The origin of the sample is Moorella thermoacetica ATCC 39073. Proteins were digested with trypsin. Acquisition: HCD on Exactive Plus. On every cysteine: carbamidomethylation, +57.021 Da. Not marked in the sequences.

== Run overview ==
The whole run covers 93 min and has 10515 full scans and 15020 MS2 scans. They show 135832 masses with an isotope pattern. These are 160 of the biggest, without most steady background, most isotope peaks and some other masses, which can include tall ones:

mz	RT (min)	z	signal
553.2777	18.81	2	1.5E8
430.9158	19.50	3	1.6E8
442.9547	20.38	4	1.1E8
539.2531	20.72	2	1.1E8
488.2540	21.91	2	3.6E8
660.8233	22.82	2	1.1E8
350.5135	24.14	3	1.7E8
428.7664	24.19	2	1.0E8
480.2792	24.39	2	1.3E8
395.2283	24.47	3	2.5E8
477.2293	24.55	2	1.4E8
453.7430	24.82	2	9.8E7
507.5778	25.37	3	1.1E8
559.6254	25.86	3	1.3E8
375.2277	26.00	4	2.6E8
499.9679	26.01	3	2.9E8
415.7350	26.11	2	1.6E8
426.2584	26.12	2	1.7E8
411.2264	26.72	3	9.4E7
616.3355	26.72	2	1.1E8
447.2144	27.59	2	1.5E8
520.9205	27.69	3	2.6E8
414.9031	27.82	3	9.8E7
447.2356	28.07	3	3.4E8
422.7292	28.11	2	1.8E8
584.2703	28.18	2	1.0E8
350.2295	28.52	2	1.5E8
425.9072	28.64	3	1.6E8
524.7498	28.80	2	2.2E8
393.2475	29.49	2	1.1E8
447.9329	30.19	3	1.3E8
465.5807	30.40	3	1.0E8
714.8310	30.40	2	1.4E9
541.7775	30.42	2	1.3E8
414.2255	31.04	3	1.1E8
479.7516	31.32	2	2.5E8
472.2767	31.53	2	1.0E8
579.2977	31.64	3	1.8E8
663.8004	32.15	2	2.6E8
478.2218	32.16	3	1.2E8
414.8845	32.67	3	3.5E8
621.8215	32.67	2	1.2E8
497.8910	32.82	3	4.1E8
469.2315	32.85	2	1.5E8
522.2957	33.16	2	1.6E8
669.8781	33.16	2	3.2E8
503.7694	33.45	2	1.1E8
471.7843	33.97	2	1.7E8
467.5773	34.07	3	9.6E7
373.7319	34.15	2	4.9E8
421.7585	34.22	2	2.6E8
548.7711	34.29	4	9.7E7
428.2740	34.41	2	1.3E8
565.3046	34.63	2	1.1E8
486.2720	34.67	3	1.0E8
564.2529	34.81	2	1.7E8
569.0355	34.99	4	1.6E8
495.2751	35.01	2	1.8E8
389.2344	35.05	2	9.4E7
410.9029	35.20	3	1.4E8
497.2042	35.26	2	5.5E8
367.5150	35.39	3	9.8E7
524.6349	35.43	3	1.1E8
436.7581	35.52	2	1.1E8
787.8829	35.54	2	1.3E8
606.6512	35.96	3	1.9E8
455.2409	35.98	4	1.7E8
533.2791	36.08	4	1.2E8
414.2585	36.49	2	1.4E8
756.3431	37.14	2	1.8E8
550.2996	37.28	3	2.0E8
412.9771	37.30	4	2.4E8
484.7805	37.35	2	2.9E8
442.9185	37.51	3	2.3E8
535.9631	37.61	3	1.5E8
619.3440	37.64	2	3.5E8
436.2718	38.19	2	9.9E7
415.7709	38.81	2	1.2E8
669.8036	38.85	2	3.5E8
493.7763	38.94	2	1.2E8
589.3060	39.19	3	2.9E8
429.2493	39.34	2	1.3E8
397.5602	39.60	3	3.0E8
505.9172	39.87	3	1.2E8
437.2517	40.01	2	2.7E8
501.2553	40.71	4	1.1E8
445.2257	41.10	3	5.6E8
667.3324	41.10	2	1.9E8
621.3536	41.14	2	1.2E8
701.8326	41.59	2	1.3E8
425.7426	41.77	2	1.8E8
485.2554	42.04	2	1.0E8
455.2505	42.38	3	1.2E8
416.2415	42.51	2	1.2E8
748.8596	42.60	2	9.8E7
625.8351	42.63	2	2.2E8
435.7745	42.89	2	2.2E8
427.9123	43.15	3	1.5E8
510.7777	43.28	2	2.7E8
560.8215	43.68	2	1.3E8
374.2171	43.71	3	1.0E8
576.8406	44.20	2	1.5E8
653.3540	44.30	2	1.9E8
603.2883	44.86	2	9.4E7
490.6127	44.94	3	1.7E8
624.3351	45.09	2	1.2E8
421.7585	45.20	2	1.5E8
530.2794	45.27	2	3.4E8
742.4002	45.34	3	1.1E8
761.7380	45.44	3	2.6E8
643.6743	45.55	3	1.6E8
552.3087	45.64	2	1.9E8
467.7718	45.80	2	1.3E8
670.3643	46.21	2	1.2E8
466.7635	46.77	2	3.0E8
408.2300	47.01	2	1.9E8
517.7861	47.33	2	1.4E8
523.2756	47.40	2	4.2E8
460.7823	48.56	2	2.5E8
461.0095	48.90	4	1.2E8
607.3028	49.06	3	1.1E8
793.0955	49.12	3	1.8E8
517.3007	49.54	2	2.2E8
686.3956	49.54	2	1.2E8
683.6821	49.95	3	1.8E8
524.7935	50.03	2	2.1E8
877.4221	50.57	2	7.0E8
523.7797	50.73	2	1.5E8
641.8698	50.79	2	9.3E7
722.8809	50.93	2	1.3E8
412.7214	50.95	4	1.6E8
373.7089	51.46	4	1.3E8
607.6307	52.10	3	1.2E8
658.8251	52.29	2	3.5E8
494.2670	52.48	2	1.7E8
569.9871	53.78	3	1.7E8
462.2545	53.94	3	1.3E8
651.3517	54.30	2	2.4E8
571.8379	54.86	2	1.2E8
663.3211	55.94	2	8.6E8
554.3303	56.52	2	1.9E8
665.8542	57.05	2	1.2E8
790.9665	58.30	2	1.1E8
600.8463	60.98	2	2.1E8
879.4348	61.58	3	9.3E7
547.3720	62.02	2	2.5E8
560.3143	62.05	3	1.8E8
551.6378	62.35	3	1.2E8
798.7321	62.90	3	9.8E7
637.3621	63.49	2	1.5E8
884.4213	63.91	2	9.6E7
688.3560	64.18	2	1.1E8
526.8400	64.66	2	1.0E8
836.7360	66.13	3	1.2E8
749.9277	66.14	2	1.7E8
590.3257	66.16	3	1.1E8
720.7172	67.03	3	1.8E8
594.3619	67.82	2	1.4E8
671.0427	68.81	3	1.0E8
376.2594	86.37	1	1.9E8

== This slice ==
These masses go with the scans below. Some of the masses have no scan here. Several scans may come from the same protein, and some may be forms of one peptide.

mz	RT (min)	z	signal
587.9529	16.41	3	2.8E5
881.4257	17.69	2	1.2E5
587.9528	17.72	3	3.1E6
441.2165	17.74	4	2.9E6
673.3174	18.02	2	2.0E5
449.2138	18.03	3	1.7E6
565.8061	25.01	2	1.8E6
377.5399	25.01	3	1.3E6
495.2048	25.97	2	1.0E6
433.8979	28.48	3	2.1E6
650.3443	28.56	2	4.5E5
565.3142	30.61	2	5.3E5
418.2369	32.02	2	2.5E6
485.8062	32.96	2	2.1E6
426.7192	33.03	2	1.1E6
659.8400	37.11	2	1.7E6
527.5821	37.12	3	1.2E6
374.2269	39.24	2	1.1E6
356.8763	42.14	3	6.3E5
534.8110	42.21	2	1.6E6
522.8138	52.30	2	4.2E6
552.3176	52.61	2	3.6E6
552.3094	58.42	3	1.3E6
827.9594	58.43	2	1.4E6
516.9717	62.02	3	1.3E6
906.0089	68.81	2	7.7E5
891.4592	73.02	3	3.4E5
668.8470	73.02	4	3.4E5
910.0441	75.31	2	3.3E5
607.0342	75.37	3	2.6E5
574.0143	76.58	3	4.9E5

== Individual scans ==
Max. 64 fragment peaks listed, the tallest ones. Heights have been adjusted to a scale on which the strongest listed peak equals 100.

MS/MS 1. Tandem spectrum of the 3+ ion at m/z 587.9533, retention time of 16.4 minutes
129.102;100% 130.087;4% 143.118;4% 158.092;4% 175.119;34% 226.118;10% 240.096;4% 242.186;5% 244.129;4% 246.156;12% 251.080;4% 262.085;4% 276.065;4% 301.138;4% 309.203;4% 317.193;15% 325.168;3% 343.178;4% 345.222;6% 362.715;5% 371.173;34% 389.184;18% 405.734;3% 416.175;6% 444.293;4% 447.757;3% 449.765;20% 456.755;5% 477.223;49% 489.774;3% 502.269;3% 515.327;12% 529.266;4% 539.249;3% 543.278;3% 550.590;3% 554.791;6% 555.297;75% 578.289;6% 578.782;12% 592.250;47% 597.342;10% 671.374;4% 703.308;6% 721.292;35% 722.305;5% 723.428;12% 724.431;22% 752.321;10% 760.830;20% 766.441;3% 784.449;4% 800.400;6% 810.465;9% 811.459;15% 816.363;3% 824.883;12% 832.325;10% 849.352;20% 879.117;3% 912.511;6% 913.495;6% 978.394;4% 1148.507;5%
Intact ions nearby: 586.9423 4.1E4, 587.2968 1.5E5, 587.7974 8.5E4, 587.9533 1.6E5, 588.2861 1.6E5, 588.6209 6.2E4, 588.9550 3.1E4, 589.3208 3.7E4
Peak annotations: 175.119 (y1) | 246.156 (y2) | 317.193 (y3) | 477.223 (y4) | 592.250 (y5) | 721.292 (y6) | 849.352 (y7) | 978.394 (y8) | 1148.507 (y10) | 760.830 (y13 2+) | 824.883 (y14 2+) | 242.186 (b2) | 671.374 (b6) | 784.449 (b7) | 913.495 (b8) | 158.092 (y1-NH3) | 832.325 (y7-NH3) | 416.175 (y7-H2O 2+) | 752.321 (y13-NH3 2+) | 816.363 (y14-NH3 2+) | 766.441 (b7-H2O)
Assignment: LKDKEGLEQEDCAAR
Reliability: firm, 99%
From: UPF0251 protein Moth_1655 (Moth_1655, Q2RHY2)
Apparently also in the isolation window: GGM(ox)TSHAAVVAR (2+), giving 262.085 (b3) | 345.222 (y3) | 444.293 (y4) | 515.327 (y5) | 723.428 (y7)

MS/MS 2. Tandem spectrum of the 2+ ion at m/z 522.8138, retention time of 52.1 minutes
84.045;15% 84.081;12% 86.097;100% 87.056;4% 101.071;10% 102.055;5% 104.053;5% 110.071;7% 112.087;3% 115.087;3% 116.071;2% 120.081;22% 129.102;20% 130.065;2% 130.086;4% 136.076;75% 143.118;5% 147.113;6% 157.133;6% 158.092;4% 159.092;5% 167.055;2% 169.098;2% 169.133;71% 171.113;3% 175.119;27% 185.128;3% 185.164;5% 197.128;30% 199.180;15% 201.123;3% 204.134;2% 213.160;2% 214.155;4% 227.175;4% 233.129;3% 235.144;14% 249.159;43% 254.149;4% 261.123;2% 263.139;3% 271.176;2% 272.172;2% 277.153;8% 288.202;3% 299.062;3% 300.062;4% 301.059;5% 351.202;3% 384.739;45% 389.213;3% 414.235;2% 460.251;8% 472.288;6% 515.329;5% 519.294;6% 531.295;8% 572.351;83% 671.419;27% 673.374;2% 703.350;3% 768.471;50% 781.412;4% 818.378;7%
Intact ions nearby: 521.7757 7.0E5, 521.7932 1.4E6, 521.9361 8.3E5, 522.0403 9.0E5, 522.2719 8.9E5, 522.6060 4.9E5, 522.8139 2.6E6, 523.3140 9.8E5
Peak annotations: 175.119 (y1) | 288.202 (y2) | 515.329 (y5) | 572.351 (y6) | 671.419 (y7) | 768.471 (y8) | 384.739 (y8 2+) | 277.153 (b2) | 158.092 (y1-NH3) | 271.176 (y2-NH3) | 249.159 (a2) | 143.118 (internal GL-CO) | 169.133 (internal PV-CO) | 171.113 (internal GL) | 197.128 (internal PV) | 199.180 (internal LL-CO) | 227.175 (internal LL) | 233.129 (internal YP-CO) | 254.149 (internal PVG) | 261.123 (internal YP) | 86.097 (immonium L/I) | 112.087 (immonium R-NH3) | 136.076 (immonium Y)
Assignment: LYPVGGGLLR
Reliability: firm, 99%
From: Sigma54 specific transcriptional regulator, Fis family (Moth_1713, Q2RHS4)

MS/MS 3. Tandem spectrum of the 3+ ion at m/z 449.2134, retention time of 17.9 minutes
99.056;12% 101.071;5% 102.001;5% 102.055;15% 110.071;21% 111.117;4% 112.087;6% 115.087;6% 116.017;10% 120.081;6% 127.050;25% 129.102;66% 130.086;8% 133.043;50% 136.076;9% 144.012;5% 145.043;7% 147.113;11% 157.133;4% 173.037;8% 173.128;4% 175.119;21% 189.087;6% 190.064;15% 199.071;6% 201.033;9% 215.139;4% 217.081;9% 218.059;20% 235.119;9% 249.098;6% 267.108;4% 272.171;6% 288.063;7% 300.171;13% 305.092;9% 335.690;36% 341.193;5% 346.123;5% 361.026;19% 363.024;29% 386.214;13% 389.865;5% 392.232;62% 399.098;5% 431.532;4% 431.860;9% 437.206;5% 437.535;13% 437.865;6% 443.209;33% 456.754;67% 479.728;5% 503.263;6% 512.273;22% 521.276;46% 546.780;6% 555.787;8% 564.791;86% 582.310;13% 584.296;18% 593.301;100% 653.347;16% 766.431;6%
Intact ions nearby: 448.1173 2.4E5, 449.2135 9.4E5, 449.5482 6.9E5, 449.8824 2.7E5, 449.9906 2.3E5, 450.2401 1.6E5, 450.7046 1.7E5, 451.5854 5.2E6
Peak annotations: 175.119 (y1) | 386.214 (y4) | 300.171 (y6 2+) | 335.690 (y7 2+) | 392.232 (y8 2+) | 456.754 (y9 2+) | 521.276 (y10 2+) | 564.791 (y11 2+) | 593.301 (y12 2+) | 218.059 (b2) | 305.092 (b3) | 582.310 (y6-NH3) | 653.347 (y7-NH3) | 766.431 (y8-NH3) | 512.273 (y10-H2O 2+) | 555.787 (y11-H2O 2+) | 584.296 (y12-H2O 2+) | 133.043 (a1) | 190.064 (a2) | 443.209 (parent-H2O 3+) | 189.087 (internal SE-CO) | 199.071 (internal SE-H2O) | 217.081 (internal SE) | 346.123 (internal SEE) | 102.055 (immonium E) | 112.087 (immonium R-NH3)
Assignment: CGSEELAGRGPGR
Reliability: firm, 99%
From: UPF0251 protein Moth_1655 (Moth_1655, Q2RHY2)

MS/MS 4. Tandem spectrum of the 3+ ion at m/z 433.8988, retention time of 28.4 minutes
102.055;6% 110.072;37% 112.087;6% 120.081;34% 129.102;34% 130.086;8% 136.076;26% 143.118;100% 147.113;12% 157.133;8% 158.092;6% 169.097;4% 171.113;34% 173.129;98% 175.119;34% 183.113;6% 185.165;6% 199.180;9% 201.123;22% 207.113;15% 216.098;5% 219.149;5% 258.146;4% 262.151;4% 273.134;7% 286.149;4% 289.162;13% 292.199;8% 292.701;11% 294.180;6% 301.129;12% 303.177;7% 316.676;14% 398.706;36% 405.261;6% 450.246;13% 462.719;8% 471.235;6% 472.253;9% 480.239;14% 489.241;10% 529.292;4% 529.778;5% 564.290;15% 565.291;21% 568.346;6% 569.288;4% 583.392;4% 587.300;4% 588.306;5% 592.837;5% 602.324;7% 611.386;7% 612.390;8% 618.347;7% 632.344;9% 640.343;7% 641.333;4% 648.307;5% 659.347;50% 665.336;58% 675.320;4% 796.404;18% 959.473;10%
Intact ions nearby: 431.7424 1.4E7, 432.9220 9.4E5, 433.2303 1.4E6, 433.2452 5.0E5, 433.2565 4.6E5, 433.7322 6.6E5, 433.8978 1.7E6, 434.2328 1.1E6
Peak annotations: 175.119 (y1) | 289.162 (y2) | 489.241 (y4) | 602.324 (y5) | 659.347 (y6) | 796.404 (y7) | 398.706 (y7 2+) | 959.473 (y8) | 480.239 (y8 2+) | 529.778 (y9 2+) | 565.291 (y10 2+) | 171.113 (b2) | 158.092 (y1-NH3) | 471.235 (y4-H2O) | 143.118 (a2) | 273.134 (internal YH-CO) | 301.129 (internal YH) | 102.055 (immonium E) | 110.072 (immonium H) | 112.087 (immonium R-NH3) | 136.076 (immonium Y)
Assignment: AVAVYHGLAENR
Reliability: firm, 99%
From: Sigma54 specific transcriptional regulator, Fis family (Moth_1713, Q2RHS4)

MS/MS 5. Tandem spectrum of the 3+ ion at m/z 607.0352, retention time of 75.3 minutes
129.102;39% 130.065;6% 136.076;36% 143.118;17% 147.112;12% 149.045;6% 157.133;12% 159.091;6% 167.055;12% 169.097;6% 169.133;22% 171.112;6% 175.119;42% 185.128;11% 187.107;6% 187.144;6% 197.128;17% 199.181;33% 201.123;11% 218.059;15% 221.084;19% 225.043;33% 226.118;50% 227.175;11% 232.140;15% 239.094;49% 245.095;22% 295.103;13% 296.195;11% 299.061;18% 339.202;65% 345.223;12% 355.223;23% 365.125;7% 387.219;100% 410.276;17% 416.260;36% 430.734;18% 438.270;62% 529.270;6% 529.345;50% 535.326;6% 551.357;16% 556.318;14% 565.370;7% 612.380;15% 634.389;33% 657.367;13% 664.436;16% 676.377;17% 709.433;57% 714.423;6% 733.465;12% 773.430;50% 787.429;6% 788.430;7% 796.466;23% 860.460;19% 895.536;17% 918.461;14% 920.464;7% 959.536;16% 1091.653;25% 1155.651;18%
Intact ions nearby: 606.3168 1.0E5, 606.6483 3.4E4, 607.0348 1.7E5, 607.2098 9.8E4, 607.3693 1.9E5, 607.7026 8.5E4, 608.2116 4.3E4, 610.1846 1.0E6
Peak annotations: 175.119 (y1) | 232.140 (y2) | 345.223 (y3) | 416.260 (y4) | 529.345 (y5) | 676.377 (y6) | 773.430 (y7) | 387.219 (y7 2+) | 860.460 (y8) | 430.734 (y8 2+) | 959.536 (y9) | 1155.651 (y11) | 227.175 (b2) | 565.370 (b5) | 664.436 (b6) | 612.380 (y6-CH4SO) | 709.433 (y7-CH4SO) | 355.223 (y7-CH4SO 2+) | 796.466 (y8-CH4SO) | 895.536 (y9-CH4SO) | 1091.653 (y11-CH4SO) | 199.181 (a2) | 296.195 (internal VPV) | 339.202 (internal LPQ) | 438.270 (internal PQLV) | 535.326 (internal PQLVP) | 634.389 (internal PQLVPV)
Assignment: LLPQLVPVVSPM(ox)IALGR
Reliability: firm, 99%
From: Sigma54 specific transcriptional regulator, Fis family (Moth_1713, Q2RHS4)

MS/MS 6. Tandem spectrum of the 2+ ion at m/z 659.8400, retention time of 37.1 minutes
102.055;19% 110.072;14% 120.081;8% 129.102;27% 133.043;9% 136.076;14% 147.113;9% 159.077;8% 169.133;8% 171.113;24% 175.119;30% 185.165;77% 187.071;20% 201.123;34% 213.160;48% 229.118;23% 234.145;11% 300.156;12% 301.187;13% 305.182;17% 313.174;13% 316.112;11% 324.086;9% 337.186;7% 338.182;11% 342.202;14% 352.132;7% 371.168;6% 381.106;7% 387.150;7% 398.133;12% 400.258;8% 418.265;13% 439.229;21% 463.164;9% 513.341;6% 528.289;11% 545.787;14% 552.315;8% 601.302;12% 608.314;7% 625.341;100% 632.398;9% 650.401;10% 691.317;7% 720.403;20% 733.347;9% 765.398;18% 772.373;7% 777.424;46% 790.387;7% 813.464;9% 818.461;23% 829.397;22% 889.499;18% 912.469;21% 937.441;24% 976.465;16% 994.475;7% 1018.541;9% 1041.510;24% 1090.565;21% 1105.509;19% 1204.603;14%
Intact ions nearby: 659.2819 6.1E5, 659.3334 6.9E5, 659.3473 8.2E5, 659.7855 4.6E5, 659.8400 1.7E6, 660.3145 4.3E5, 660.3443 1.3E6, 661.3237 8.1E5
Peak annotations: 147.113 (y1) | 301.187 (y3) | 400.258 (y4) | 513.341 (y5) | 650.401 (y6) | 813.464 (y7) | 1090.565 (y10) | 545.787 (y10 2+) | 229.118 (b2) | 129.102 (y1-H2O) | 601.302 (y11-H2O 2+) | 201.123 (a2) | 102.055 (immonium E) | 110.072 (immonium H) | 136.076 (immonium Y)
Assignment: VEGGYYHLVGPK
Reliability: good, 95%
From: UPF0251 protein Moth_1655 (Moth_1655, Q2RHY2)
Apparently also in the isolation window: IVEFGM(ox)PPAGQR (2+), giving 175.119 (y1) | 213.160 (b2) | 342.202 (b3) | 528.289 (y5) | 625.341 (y6) | 772.373 (y7) | 829.397 (y8) | 976.465 (y9) | 1105.509 (y10)

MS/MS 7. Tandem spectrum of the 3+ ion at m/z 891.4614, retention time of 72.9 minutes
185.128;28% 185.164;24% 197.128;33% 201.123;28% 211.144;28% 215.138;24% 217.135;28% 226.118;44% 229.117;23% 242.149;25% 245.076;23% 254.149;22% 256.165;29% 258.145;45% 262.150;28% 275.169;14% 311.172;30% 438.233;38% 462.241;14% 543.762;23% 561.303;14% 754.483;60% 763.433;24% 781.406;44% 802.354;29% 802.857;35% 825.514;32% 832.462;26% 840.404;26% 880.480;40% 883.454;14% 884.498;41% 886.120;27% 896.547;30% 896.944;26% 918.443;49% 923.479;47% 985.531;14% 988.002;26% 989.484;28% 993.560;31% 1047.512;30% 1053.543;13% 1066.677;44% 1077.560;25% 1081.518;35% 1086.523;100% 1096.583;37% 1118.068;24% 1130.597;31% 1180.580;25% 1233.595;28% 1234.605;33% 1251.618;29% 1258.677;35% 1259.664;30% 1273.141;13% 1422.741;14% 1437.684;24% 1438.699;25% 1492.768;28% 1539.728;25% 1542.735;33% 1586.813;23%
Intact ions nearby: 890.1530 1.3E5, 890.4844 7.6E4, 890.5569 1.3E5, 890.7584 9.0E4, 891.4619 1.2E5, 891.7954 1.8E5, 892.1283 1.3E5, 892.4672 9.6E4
Peak annotations: 275.169 (y2) | 438.233 (y3) | 781.406 (y6) | 880.480 (y7) | 993.560 (y8) | 1258.677 (y11) | 1492.768 (y13) | 561.303 (b5) | 1081.518 (b9) | 1180.580 (b10) | 1251.618 (b11) | 1542.735 (b14) | 840.404 (b15 2+) | 896.944 (b16 2+) | 1053.543 (b19 2+) | 1118.068 (b20 2+) | 258.145 (y2-NH3) | 1047.512 (y18-H2O 2+) | 1233.595 (b11-H2O) | 1234.605 (b11-NH3) | 988.002 (b18-H2O 2+)
Assignment: KLGFDEVYEVAYGAHLVTLEYQK
Reliability: firm, 99%
From: Sigma54 specific transcriptional regulator, Fis family (Moth_1713, Q2RHS4)

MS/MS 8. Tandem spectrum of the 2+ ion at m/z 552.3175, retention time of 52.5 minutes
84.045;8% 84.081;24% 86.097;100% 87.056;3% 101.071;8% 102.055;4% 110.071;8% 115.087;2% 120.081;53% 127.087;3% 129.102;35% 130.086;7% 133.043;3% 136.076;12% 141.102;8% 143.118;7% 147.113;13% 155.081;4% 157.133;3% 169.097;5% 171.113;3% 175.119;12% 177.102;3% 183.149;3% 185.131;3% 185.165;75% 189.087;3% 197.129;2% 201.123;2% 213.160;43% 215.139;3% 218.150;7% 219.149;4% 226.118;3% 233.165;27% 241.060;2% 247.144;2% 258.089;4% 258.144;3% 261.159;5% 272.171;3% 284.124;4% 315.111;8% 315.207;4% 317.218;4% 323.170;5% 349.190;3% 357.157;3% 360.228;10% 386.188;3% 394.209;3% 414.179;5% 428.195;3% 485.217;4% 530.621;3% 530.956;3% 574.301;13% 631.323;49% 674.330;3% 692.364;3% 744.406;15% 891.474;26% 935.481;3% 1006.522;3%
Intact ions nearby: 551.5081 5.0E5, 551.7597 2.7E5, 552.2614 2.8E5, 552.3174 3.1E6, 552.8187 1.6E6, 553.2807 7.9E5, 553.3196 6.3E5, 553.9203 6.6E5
Peak annotations: 147.113 (y1) | 218.150 (y2) | 317.218 (y3) | 574.301 (y5) | 631.323 (y6) | 744.406 (y7) | 891.474 (y8) | 213.160 (b2) | 360.228 (b3) | 129.102 (y1-H2O) | 130.086 (y1-NH3) | 201.123 (y2-NH3) | 185.165 (a2) | 127.087 (internal GP-CO) | 143.118 (internal IG-CO) | 155.081 (internal GP) | 171.113 (internal IG) | 219.149 (internal VF-CO) | 233.165 (internal FI-CO) | 247.144 (internal VF) | 258.089 (internal PC) | 261.159 (internal FI) | 315.111 (internal GPC) | 357.157 (internal PCV) | 414.179 (internal GPCV) | 428.195 (internal IGPC) | 84.081 (immonium K-NH3) | 86.097 (immonium L/I) | 120.081 (immonium F) | 133.043 (immonium C(cam))
Assignment: LVFIGPCVAK
Reliability: firm, 99%
From: Sigma54 specific transcriptional regulator, Fis family (Moth_1713, Q2RHS4)

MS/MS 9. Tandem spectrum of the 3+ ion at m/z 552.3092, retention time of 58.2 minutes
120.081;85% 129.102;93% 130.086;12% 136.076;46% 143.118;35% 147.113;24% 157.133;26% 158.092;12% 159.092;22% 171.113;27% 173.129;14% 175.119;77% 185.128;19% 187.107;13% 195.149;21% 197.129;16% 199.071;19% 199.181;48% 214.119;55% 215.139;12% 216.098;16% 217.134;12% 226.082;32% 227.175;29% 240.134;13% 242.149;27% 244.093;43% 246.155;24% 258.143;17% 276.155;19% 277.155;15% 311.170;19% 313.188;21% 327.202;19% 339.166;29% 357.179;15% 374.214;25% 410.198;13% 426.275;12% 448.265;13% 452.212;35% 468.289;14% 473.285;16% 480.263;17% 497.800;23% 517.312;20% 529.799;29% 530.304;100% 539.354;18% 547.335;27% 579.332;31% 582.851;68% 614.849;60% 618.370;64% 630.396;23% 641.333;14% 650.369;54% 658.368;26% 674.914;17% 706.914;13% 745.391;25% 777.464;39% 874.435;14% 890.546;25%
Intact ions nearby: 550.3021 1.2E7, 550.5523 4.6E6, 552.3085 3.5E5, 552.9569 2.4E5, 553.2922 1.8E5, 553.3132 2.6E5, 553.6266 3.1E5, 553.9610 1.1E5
Peak annotations: 175.119 (y1) | 246.155 (y2) | 374.214 (y3) | 473.285 (y4) | 530.304 (y5) | 658.368 (y6) | 745.391 (y7) | 874.435 (y8) | 227.175 (b2) | 539.354 (b5) | 158.092 (y1-NH3) | 641.333 (y6-NH3) | 199.181 (a2) | 313.188 (internal LQA)
Assignment: LILQALEESQGVQAR
Reliability: firm, 99%
From: Sigma54 specific transcriptional regulator, Fis family (Moth_1713, Q2RHS4)

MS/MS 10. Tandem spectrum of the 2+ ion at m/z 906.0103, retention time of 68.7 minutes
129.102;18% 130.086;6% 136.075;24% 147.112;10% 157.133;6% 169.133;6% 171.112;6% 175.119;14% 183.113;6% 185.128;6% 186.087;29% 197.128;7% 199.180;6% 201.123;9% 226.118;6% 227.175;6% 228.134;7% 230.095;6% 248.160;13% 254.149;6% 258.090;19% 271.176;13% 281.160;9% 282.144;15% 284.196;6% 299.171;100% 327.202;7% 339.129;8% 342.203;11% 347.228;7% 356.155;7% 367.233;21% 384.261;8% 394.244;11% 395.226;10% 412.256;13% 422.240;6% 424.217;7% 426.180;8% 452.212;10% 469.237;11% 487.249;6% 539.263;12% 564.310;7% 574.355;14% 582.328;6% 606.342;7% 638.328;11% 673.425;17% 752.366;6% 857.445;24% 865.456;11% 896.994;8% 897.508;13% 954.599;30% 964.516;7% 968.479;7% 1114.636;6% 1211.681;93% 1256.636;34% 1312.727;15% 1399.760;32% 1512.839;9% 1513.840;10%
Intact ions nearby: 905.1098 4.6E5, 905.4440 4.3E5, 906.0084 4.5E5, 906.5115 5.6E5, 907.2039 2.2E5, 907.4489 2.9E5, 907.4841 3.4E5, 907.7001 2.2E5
Peak annotations: 147.112 (y1) | 248.160 (y2) | 347.228 (y3) | 574.355 (y5) | 673.425 (y6) | 954.599 (y9) | 1114.636 (y10) | 1211.681 (y11) | 606.342 (y11 2+) | 1312.727 (y12) | 1399.760 (y13) | 1512.839 (y14) | 186.087 (b2) | 299.171 (b3) | 412.256 (b4) | 129.102 (y1-H2O) | 130.086 (y1-NH3) | 281.160 (b3-H2O) | 282.144 (b3-NH3) | 394.244 (b4-H2O) | 395.226 (b4-NH3) | 582.328 (b6-H2O) | 271.176 (a3) | 384.261 (a4) | 896.994 (parent-H2O 2+) | 157.133 (internal AI-CO) | 171.112 (internal GL) | 183.113 (internal IS-H2O) | 185.128 (internal AI) | 199.180 (internal LI-CO) | 201.123 (internal IS) | 227.175 (internal LI) | 228.134 (internal NL) | 230.095 (internal PC-CO) | 258.090 (internal PC) | 284.196 (internal GLI) | 327.202 (internal IVN) | 426.180 (internal PCPA) | 539.263 (internal PCPAI) | 638.328 (internal PCPAIV) | 1513.840 (y14 13C)
Assignment: QGLISTPCPAIVNLVTK
Reliability: firm, 99%
From: Sigma54 specific transcriptional regulator, Fis family (Moth_1713, Q2RHS4)

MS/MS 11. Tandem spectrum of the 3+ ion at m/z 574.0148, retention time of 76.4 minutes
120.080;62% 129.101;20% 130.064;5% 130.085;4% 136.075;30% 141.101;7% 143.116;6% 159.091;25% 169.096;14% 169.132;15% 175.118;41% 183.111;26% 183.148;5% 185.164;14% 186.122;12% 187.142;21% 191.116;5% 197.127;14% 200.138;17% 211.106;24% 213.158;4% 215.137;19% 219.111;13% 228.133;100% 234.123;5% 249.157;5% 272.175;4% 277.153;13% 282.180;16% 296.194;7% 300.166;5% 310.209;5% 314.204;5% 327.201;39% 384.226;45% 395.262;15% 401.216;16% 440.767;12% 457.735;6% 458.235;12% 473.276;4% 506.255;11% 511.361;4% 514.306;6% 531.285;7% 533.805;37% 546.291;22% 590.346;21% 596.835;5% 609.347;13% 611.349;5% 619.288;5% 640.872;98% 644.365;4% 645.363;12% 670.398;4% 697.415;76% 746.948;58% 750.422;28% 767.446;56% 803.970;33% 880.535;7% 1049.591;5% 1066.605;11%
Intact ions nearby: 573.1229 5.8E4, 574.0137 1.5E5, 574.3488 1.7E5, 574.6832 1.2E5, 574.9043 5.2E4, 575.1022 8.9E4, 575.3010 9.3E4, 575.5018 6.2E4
Peak annotations: 175.118 (y1) | 670.398 (y5) | 767.446 (y6) | 384.226 (y6 2+) | 880.535 (y7) | 440.767 (y7 2+) | 1066.605 (y8) | 533.805 (y8 2+) | 590.346 (y9 2+) | 640.872 (y10 2+) | 697.415 (y11 2+) | 746.948 (y12 2+) | 803.970 (y13 2+) | 228.133 (b2) | 327.201 (b3) | 750.422 (y6-NH3) | 1049.591 (y8-NH3) | 211.106 (b2-NH3) | 200.138 (a2) | 185.164 (internal VI-CO) | 187.142 (internal IT-CO) | 197.127 (internal IT-H2O) | 213.158 (internal VI) | 215.137 (internal IT) | 272.175 (internal IW-CO) | 296.194 (internal VIT-H2O) | 300.166 (internal IW) | 314.204 (internal VIT) | 401.216 (internal TIW) | 159.091 (immonium W)
Assignment: LNVITIWLPPLRER
Reliability: firm, 99%
From: Sigma54 specific transcriptional regulator, Fis family (Moth_1713, Q2RHS4)

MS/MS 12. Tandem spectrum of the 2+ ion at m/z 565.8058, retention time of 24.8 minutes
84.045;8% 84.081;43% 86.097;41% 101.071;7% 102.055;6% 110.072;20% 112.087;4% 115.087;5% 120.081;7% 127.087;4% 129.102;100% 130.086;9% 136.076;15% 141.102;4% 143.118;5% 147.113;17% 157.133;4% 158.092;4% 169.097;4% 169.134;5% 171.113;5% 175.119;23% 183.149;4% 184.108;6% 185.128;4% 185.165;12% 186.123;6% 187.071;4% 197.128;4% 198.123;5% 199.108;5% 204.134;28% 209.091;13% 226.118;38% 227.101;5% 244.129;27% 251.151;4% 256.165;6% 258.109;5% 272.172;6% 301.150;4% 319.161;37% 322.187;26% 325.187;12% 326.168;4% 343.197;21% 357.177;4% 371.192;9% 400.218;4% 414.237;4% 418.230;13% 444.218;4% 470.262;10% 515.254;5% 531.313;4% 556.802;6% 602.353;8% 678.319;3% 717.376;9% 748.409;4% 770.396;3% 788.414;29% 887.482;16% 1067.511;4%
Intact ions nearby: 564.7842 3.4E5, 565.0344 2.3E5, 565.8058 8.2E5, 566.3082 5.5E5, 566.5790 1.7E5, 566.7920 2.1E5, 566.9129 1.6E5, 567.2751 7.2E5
Peak annotations: 147.113 (y1) | 204.134 (y2) | 319.161 (y3) | 418.230 (y4) | 531.313 (y5) | 602.353 (y6) | 717.376 (y7) | 788.414 (y8) | 887.482 (y9) | 244.129 (b2) | 343.197 (b3) | 414.237 (b4) | 129.102 (y1-H2O) | 130.086 (y1-NH3) | 186.123 (y2-H2O) | 301.150 (y3-H2O) | 400.218 (y4-H2O) | 770.396 (y8-H2O) | 226.118 (b2-H2O) | 227.101 (b2-NH3) | 325.187 (b3-H2O) | 326.168 (b3-NH3) | 556.802 (parent-H2O 2+) | 143.118 (internal VA-CO) | 157.133 (internal AL-CO) | 171.113 (internal VA) | 185.128 (internal AL) | 187.071 (internal AD) | 258.109 (internal ADA) | 357.177 (internal VADA) | 371.192 (internal ADAL) | 84.081 (immonium K-NH3) | 86.097 (immonium L/I)
Assignment: DKVADALVN(deam)GK
Reliability: firm, 99%
From: UPF0251 protein Moth_1655 (Moth_1655, Q2RHY2)

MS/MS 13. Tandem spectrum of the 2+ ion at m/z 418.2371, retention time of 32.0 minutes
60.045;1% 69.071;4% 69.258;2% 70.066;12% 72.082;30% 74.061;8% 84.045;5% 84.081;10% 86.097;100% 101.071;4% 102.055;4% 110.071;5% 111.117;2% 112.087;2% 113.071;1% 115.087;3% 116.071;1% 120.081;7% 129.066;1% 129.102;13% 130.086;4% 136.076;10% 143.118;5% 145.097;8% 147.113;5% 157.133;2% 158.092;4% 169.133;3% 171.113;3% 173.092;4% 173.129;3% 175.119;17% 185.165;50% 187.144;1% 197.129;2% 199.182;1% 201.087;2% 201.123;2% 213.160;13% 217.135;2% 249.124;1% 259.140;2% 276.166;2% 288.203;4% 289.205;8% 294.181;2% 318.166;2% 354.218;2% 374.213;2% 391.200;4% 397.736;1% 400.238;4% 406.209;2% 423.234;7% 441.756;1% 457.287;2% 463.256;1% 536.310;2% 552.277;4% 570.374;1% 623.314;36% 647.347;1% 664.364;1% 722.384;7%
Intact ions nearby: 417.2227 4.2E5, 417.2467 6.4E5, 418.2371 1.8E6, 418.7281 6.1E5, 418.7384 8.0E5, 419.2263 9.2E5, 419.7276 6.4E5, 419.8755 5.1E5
Peak annotations: 175.119 (y1) | 276.166 (y2) | 423.234 (y3) | 552.277 (y4) | 623.314 (y5) | 722.384 (y6) | 213.160 (b2) | 158.092 (y1-NH3) | 259.140 (y2-NH3) | 406.209 (y3-NH3) | 185.165 (a2) | 143.118 (internal VA-CO) | 171.113 (internal VA) | 173.092 (internal AE-CO) | 201.087 (internal AE) | 249.124 (internal FT) | 72.082 (immonium V) | 74.061 (immonium T) | 84.045 (immonium E-H2O) | 86.097 (immonium L/I) | 102.055 (immonium E) | 112.087 (immonium R-NH3) | 120.081 (immonium F)
Assignment: IVAEFTR
Reliability: firm, 99%
From: Sigma54 specific transcriptional regulator, Fis family (Moth_1713, Q2RHS4)

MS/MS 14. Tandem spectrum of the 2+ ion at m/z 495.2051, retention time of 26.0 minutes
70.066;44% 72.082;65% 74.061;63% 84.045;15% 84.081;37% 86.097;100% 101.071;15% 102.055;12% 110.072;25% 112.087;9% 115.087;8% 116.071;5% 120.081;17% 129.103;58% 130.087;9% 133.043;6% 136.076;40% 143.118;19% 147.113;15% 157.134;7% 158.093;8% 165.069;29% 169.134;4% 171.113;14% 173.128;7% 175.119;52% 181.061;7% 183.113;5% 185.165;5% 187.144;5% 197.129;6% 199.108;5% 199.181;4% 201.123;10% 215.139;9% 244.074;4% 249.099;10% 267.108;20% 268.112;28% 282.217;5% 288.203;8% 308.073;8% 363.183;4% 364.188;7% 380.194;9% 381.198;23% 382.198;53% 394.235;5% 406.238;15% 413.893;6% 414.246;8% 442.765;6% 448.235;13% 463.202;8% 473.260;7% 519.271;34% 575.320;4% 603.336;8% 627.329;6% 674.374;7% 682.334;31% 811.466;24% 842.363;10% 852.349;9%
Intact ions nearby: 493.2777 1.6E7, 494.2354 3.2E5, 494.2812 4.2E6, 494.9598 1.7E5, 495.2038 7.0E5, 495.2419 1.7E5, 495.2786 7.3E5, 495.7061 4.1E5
Peak annotations: 175.119 (y1) | 288.203 (y2) | 448.235 (y3) | 519.271 (y4) | 682.334 (y5) | 842.363 (y6) | 308.073 (b2) | 158.093 (y1-NH3) | 244.074 (b2-CH4SO) | 463.202 (parent-CH4SO 2+) | 86.097 (immonium L/I) | 112.087 (immonium R-NH3) | 133.043 (immonium C(cam)) | 136.076 (immonium Y)
Assignment: M(ox)CYACIR
Reliability: firm, 99%
From: Sigma54 specific transcriptional regulator, Fis family (Moth_1713, Q2RHS4)

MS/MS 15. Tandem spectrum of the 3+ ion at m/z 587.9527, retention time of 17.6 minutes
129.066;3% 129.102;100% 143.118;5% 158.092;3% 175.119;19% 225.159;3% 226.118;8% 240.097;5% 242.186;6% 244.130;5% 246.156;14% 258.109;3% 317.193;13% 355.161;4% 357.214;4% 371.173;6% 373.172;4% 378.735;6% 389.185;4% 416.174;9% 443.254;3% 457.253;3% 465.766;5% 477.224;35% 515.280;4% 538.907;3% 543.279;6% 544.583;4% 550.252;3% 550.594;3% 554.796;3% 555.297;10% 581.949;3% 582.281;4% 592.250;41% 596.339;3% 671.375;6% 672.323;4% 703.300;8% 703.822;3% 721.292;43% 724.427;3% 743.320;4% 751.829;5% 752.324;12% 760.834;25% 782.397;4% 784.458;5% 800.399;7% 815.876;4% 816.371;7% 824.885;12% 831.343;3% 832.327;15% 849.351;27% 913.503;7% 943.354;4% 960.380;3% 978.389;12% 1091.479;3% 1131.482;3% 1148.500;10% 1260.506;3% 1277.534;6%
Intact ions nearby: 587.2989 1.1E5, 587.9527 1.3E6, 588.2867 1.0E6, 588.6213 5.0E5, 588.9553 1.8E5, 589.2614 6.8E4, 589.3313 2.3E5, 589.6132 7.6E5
Same precursor as scan 1. Shared peaks include that scan's y4, y5, y6, y7, y8, y10, y13 2+ and y14 2+.
Peak annotations: 175.119 (y1) | 246.156 (y2) | 317.193 (y3) | 477.224 (y4) | 592.250 (y5) | 721.292 (y6) | 849.351 (y7) | 978.389 (y8) | 1091.479 (y9) | 1148.500 (y10) | 1277.534 (y11) | 760.834 (y13 2+) | 824.885 (y14 2+) | 242.186 (b2) | 357.214 (b3) | 671.375 (b6) | 784.458 (b7) | 913.503 (b8) | 457.253 (b8 2+) | 158.092 (y1-NH3) | 831.343 (y7-H2O) | 832.327 (y7-NH3) | 416.174 (y7-H2O 2+) | 960.380 (y8-H2O) | 1131.482 (y10-NH3) | 1260.506 (y11-NH3) | 751.829 (y13-H2O 2+) | 752.324 (y13-NH3 2+) | 815.876 (y14-H2O 2+) | 816.371 (y14-NH3 2+) | 225.159 (b2-NH3) | 596.339 (b5-H2O) | 581.949 (parent-H2O 3+) | 582.281 (parent-NH3 3+) | 240.097 (internal EQ-H2O) | 244.130 (internal KD) | 258.109 (internal EQ) | 355.161 (internal DKE-H2O) | 373.172 (internal DKE)
Assignment: LKDKEGLEQEDCAAR
Reliability: firm, 99%
From: UPF0251 protein Moth_1655 (Moth_1655, Q2RHY2)

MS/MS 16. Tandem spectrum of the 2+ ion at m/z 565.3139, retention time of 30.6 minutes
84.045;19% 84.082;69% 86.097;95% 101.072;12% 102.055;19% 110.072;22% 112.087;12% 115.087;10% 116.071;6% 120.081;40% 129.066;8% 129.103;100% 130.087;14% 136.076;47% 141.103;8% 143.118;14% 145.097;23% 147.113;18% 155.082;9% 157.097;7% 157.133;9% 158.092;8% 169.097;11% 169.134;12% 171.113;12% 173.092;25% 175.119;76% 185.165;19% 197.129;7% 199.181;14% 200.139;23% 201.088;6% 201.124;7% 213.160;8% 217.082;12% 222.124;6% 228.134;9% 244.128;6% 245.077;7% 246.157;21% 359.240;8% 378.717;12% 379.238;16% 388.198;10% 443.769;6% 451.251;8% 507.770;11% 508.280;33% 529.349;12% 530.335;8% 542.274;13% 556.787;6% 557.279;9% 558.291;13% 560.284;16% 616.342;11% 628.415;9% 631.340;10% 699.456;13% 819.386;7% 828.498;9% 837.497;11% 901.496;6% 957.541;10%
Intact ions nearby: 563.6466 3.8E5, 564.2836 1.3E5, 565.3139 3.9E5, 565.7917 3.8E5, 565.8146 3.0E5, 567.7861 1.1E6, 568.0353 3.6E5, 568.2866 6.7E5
Peak annotations: 147.113 (y1) | 530.335 (y5) | 244.128 (b2) | 129.103 (y1-H2O) | 130.087 (y1-NH3) | 84.082 (immonium K-NH3) | 86.097 (immonium L/I)
Assignment: DKVADALVNGK
Reliability: speculative, 25%
Competing matches: QVERAGEIAR with an M+1 precursor, speculative, 15%
More than one peptide fits the precursor and some of the fragments.
From: UPF0251 protein Moth_1655 (Moth_1655, Q2RHY2), if the peptide is right

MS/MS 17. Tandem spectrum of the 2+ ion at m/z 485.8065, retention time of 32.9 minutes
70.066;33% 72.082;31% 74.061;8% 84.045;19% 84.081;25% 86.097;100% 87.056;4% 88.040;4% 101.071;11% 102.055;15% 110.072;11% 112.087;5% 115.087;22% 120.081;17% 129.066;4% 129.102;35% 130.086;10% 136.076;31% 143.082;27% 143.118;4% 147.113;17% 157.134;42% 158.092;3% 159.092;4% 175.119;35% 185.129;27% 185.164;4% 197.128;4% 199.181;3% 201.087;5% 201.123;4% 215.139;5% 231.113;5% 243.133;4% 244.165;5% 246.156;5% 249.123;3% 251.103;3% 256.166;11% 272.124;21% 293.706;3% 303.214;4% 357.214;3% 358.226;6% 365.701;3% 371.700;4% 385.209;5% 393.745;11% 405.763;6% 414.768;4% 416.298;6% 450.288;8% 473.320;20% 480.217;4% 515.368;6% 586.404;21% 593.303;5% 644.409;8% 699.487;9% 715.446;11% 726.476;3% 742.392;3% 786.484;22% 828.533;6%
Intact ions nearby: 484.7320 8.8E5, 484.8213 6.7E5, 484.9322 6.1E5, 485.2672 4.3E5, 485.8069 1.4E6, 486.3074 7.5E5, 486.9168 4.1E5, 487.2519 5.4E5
Peak annotations: 175.119 (y1) | 303.214 (y2) | 416.298 (y3) | 473.320 (y4) | 586.404 (y5) | 293.706 (y5 2+) | 699.487 (y6) | 828.533 (y7) | 414.768 (y7 2+) | 450.288 (y8 2+) | 143.082 (b2) | 272.124 (b3) | 385.209 (b4) | 158.092 (y1-NH3) | 405.763 (y7-H2O 2+) | 115.087 (a2) | 357.214 (a4) | 84.045 (immonium E-H2O) | 84.081 (immonium K-NH3) | 86.097 (immonium L/I) | 102.055 (immonium E) | 112.087 (immonium R-NH3)
Assignment: AAEILGLKR
Reliability: firm, 99%
From: Sigma54 specific transcriptional regulator, Fis family (Moth_1713, Q2RHS4)

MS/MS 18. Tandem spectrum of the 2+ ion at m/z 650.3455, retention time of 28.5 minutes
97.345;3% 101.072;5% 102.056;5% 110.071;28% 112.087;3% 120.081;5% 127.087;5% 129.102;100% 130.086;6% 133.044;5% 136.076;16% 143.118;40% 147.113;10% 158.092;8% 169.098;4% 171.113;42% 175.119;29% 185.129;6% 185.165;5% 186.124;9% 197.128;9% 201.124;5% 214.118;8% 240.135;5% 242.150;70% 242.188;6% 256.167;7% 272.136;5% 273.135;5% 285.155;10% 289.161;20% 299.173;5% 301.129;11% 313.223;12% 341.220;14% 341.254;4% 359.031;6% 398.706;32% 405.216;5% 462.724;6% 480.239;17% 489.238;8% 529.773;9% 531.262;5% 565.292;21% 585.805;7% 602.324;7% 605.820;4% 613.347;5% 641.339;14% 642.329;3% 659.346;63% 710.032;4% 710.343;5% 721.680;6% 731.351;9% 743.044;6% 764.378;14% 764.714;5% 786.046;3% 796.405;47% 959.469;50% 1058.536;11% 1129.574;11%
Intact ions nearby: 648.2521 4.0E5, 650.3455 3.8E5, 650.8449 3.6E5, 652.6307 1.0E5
The same neutral mass as scan 4, at another charge and at about the same time. Shared peaks include that scan's y5, y6, y7, y7 2+, y8, y8 2+, y9 2+ and y10 2+.
Peak annotations: 175.119 (y1) | 289.161 (y2) | 489.238 (y4) | 602.324 (y5) | 659.346 (y6) | 796.405 (y7) | 398.706 (y7 2+) | 959.469 (y8) | 480.239 (y8 2+) | 1058.536 (y9) | 529.773 (y9 2+) | 1129.574 (y10) | 565.292 (y10 2+) | 171.113 (b2) | 242.150 (b3) | 341.220 (b4) | 641.339 (b6) | 158.092 (y1-NH3) | 272.136 (y2-NH3) | 605.820 (y11-H2O 2+) | 143.118 (a2) | 313.223 (a4) | 613.347 (a6) | 185.129 (internal LA) | 273.135 (internal YH-CO) | 301.129 (internal YH) | 102.056 (immonium E) | 110.071 (immonium H) | 112.087 (immonium R-NH3) | 136.076 (immonium Y)
Assignment: AVAVYHGLAENR
Reliability: firm, 99%
From: Sigma54 specific transcriptional regulator, Fis family (Moth_1713, Q2RHS4)

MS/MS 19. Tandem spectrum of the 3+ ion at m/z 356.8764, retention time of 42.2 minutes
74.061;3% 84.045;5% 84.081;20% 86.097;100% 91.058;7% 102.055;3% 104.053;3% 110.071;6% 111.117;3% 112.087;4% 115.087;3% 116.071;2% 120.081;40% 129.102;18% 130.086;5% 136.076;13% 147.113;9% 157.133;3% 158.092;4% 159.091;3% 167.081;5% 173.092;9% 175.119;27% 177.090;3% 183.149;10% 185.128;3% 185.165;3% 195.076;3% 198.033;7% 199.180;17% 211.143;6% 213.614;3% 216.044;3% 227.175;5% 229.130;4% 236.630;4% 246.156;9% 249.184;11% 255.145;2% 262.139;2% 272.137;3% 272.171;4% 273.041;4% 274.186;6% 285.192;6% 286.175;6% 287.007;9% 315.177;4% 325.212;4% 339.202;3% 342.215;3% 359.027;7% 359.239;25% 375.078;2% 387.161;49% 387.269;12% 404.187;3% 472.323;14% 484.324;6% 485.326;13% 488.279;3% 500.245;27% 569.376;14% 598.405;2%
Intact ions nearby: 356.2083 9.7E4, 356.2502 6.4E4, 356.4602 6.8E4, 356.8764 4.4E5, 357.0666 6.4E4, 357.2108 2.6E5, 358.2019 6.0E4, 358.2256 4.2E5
Peak annotations: 175.119 (y1) | 246.156 (y2) | 359.239 (y3) | 472.323 (y4) | 569.376 (y5) | 285.192 (y5 2+) | 272.137 (b2) | 387.161 (b3) | 500.245 (b4) | 158.092 (y1-NH3) | 229.130 (y2-NH3) | 342.215 (y3-NH3) | 157.133 (internal LA-CO) | 183.149 (internal IP-CO) | 185.128 (internal LA) | 199.180 (internal LL-CO) | 211.143 (internal IP) | 227.175 (internal LL) | 86.097 (immonium L/I) | 112.087 (immonium R-NH3)
Assignment: RDDIPLLAR
Reliability: firm, 99%
From: Sigma54 specific transcriptional regulator, Fis family (Moth_1713, Q2RHS4)

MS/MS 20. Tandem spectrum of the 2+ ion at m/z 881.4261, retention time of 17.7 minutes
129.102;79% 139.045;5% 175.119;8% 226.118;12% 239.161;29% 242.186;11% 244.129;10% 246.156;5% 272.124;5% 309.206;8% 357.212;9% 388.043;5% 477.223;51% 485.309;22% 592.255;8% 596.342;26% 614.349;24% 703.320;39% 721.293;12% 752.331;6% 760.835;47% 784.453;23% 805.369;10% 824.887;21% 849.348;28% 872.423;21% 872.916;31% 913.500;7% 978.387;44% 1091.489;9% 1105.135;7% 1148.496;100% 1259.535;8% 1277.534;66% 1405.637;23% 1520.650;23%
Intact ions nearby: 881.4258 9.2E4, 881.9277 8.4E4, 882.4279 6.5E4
The same neutral mass as scan 1, in a different charge state. Shared peaks include scan 1's y4, y5, y6, y7, y8, y10, y13 2+ and y14 2+.
Peak annotations: 175.119 (y1) | 246.156 (y2) | 477.223 (y4) | 592.255 (y5) | 721.293 (y6) | 849.348 (y7) | 978.387 (y8) | 1091.489 (y9) | 1148.496 (y10) | 1277.534 (y11) | 1405.637 (y12) | 703.320 (y12 2+) | 1520.650 (y13) | 760.835 (y13 2+) | 824.887 (y14 2+) | 242.186 (b2) | 357.212 (b3) | 485.309 (b4) | 614.349 (b5) | 784.453 (b7) | 913.500 (b8) | 1259.535 (y11-H2O) | 752.331 (y13-NH3 2+) | 596.342 (b5-H2O) | 872.423 (parent-H2O 2+) | 872.916 (parent-NH3 2+) | 244.129 (internal KD)
Assignment: LKDKEGLEQEDCAAR
Reliability: firm, 99%
From: UPF0251 protein Moth_1655 (Moth_1655, Q2RHY2)

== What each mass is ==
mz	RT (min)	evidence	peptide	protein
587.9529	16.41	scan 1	LKDKEGLEQEDCAAR	Moth_1655
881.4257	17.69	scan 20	LKDKEGLEQEDCAAR	Moth_1655
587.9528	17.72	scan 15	LKDKEGLEQEDCAAR	Moth_1655
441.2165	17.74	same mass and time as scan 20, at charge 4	LKDKEGLEQEDCAAR	Moth_1655
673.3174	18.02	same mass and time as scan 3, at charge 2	CGSEELAGRGPGR	Moth_1655
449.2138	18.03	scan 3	CGSEELAGRGPGR	Moth_1655
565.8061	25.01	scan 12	DKVADALVN(deam)GK	Moth_1655
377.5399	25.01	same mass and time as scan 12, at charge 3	DKVADALVN(deam)GK	Moth_1655
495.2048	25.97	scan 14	M(ox)CYACIR	Sigma54 specific transcriptional regulator, Fis family (Q2RHS4)
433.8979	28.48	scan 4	AVAVYHGLAENR	Sigma54 specific transcriptional regulator, Fis family (Q2RHS4)
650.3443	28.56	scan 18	AVAVYHGLAENR	Sigma54 specific transcriptional regulator, Fis family (Q2RHS4)
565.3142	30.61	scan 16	DKVADALVNGK (only a guess)	Moth_1655, if the peptide is right
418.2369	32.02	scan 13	IVAEFTR	Sigma54 specific transcriptional regulator, Fis family (Q2RHS4)
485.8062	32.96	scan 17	AAEILGLKR	Sigma54 specific transcriptional regulator, Fis family (Q2RHS4)
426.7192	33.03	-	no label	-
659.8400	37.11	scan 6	VEGGYYHLVGPK	Moth_1655
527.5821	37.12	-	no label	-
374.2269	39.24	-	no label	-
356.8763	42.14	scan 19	RDDIPLLAR	Sigma54 specific transcriptional regulator, Fis family (Q2RHS4)
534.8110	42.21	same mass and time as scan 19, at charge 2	RDDIPLLAR	Sigma54 specific transcriptional regulator, Fis family (Q2RHS4)
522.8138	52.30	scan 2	LYPVGGGLLR	Sigma54 specific transcriptional regulator, Fis family (Q2RHS4)
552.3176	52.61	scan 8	LVFIGPCVAK	Sigma54 specific transcriptional regulator, Fis family (Q2RHS4)
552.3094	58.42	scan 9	LILQALEESQGVQAR	Sigma54 specific transcriptional regulator, Fis family (Q2RHS4)
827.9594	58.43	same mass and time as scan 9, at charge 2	LILQALEESQGVQAR	Sigma54 specific transcriptional regulator, Fis family (Q2RHS4)
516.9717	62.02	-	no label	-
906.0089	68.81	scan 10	QGLISTPCPAIVNLVTK	Sigma54 specific transcriptional regulator, Fis family (Q2RHS4)
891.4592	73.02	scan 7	KLGFDEVYEVAYGAHLVTLEYQK	Sigma54 specific transcriptional regulator, Fis family (Q2RHS4)
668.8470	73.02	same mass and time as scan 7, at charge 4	KLGFDEVYEVAYGAHLVTLEYQK	Sigma54 specific transcriptional regulator, Fis family (Q2RHS4)
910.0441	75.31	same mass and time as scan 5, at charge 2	LLPQLVPVVSPM(ox)IALGR	Sigma54 specific transcriptional regulator, Fis family (Q2RHS4)
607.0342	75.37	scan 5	LLPQLVPVVSPM(ox)IALGR	Sigma54 specific transcriptional regulator, Fis family (Q2RHS4)
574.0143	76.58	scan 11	LNVITIWLPPLRER	Sigma54 specific transcriptional regulator, Fis family (Q2RHS4)

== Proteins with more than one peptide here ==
- Scans 1, 3, 6, 12, 15 and 20: 4 peptides of UPF0251 protein Moth_1655 (Moth_1655, Q2RHY2). These scans cover residues 44-58, 75-85, 89-100 and 123-135 of its 149 residues. Scan 16 may belong here too.
- Scans 2, 4, 5, 7, 8, 9, 10, 11, 13, 14, 17, 18 and 19: 12 peptides of Sigma54 specific transcriptional regulator, Fis family (Moth_1713, Q2RHS4). These scans cover residues 14-20, 100-122, 131-147, 152-168, 180-189, 240-249, 314-320, 387-398, 590-612 and 703-726 of its 748 residues.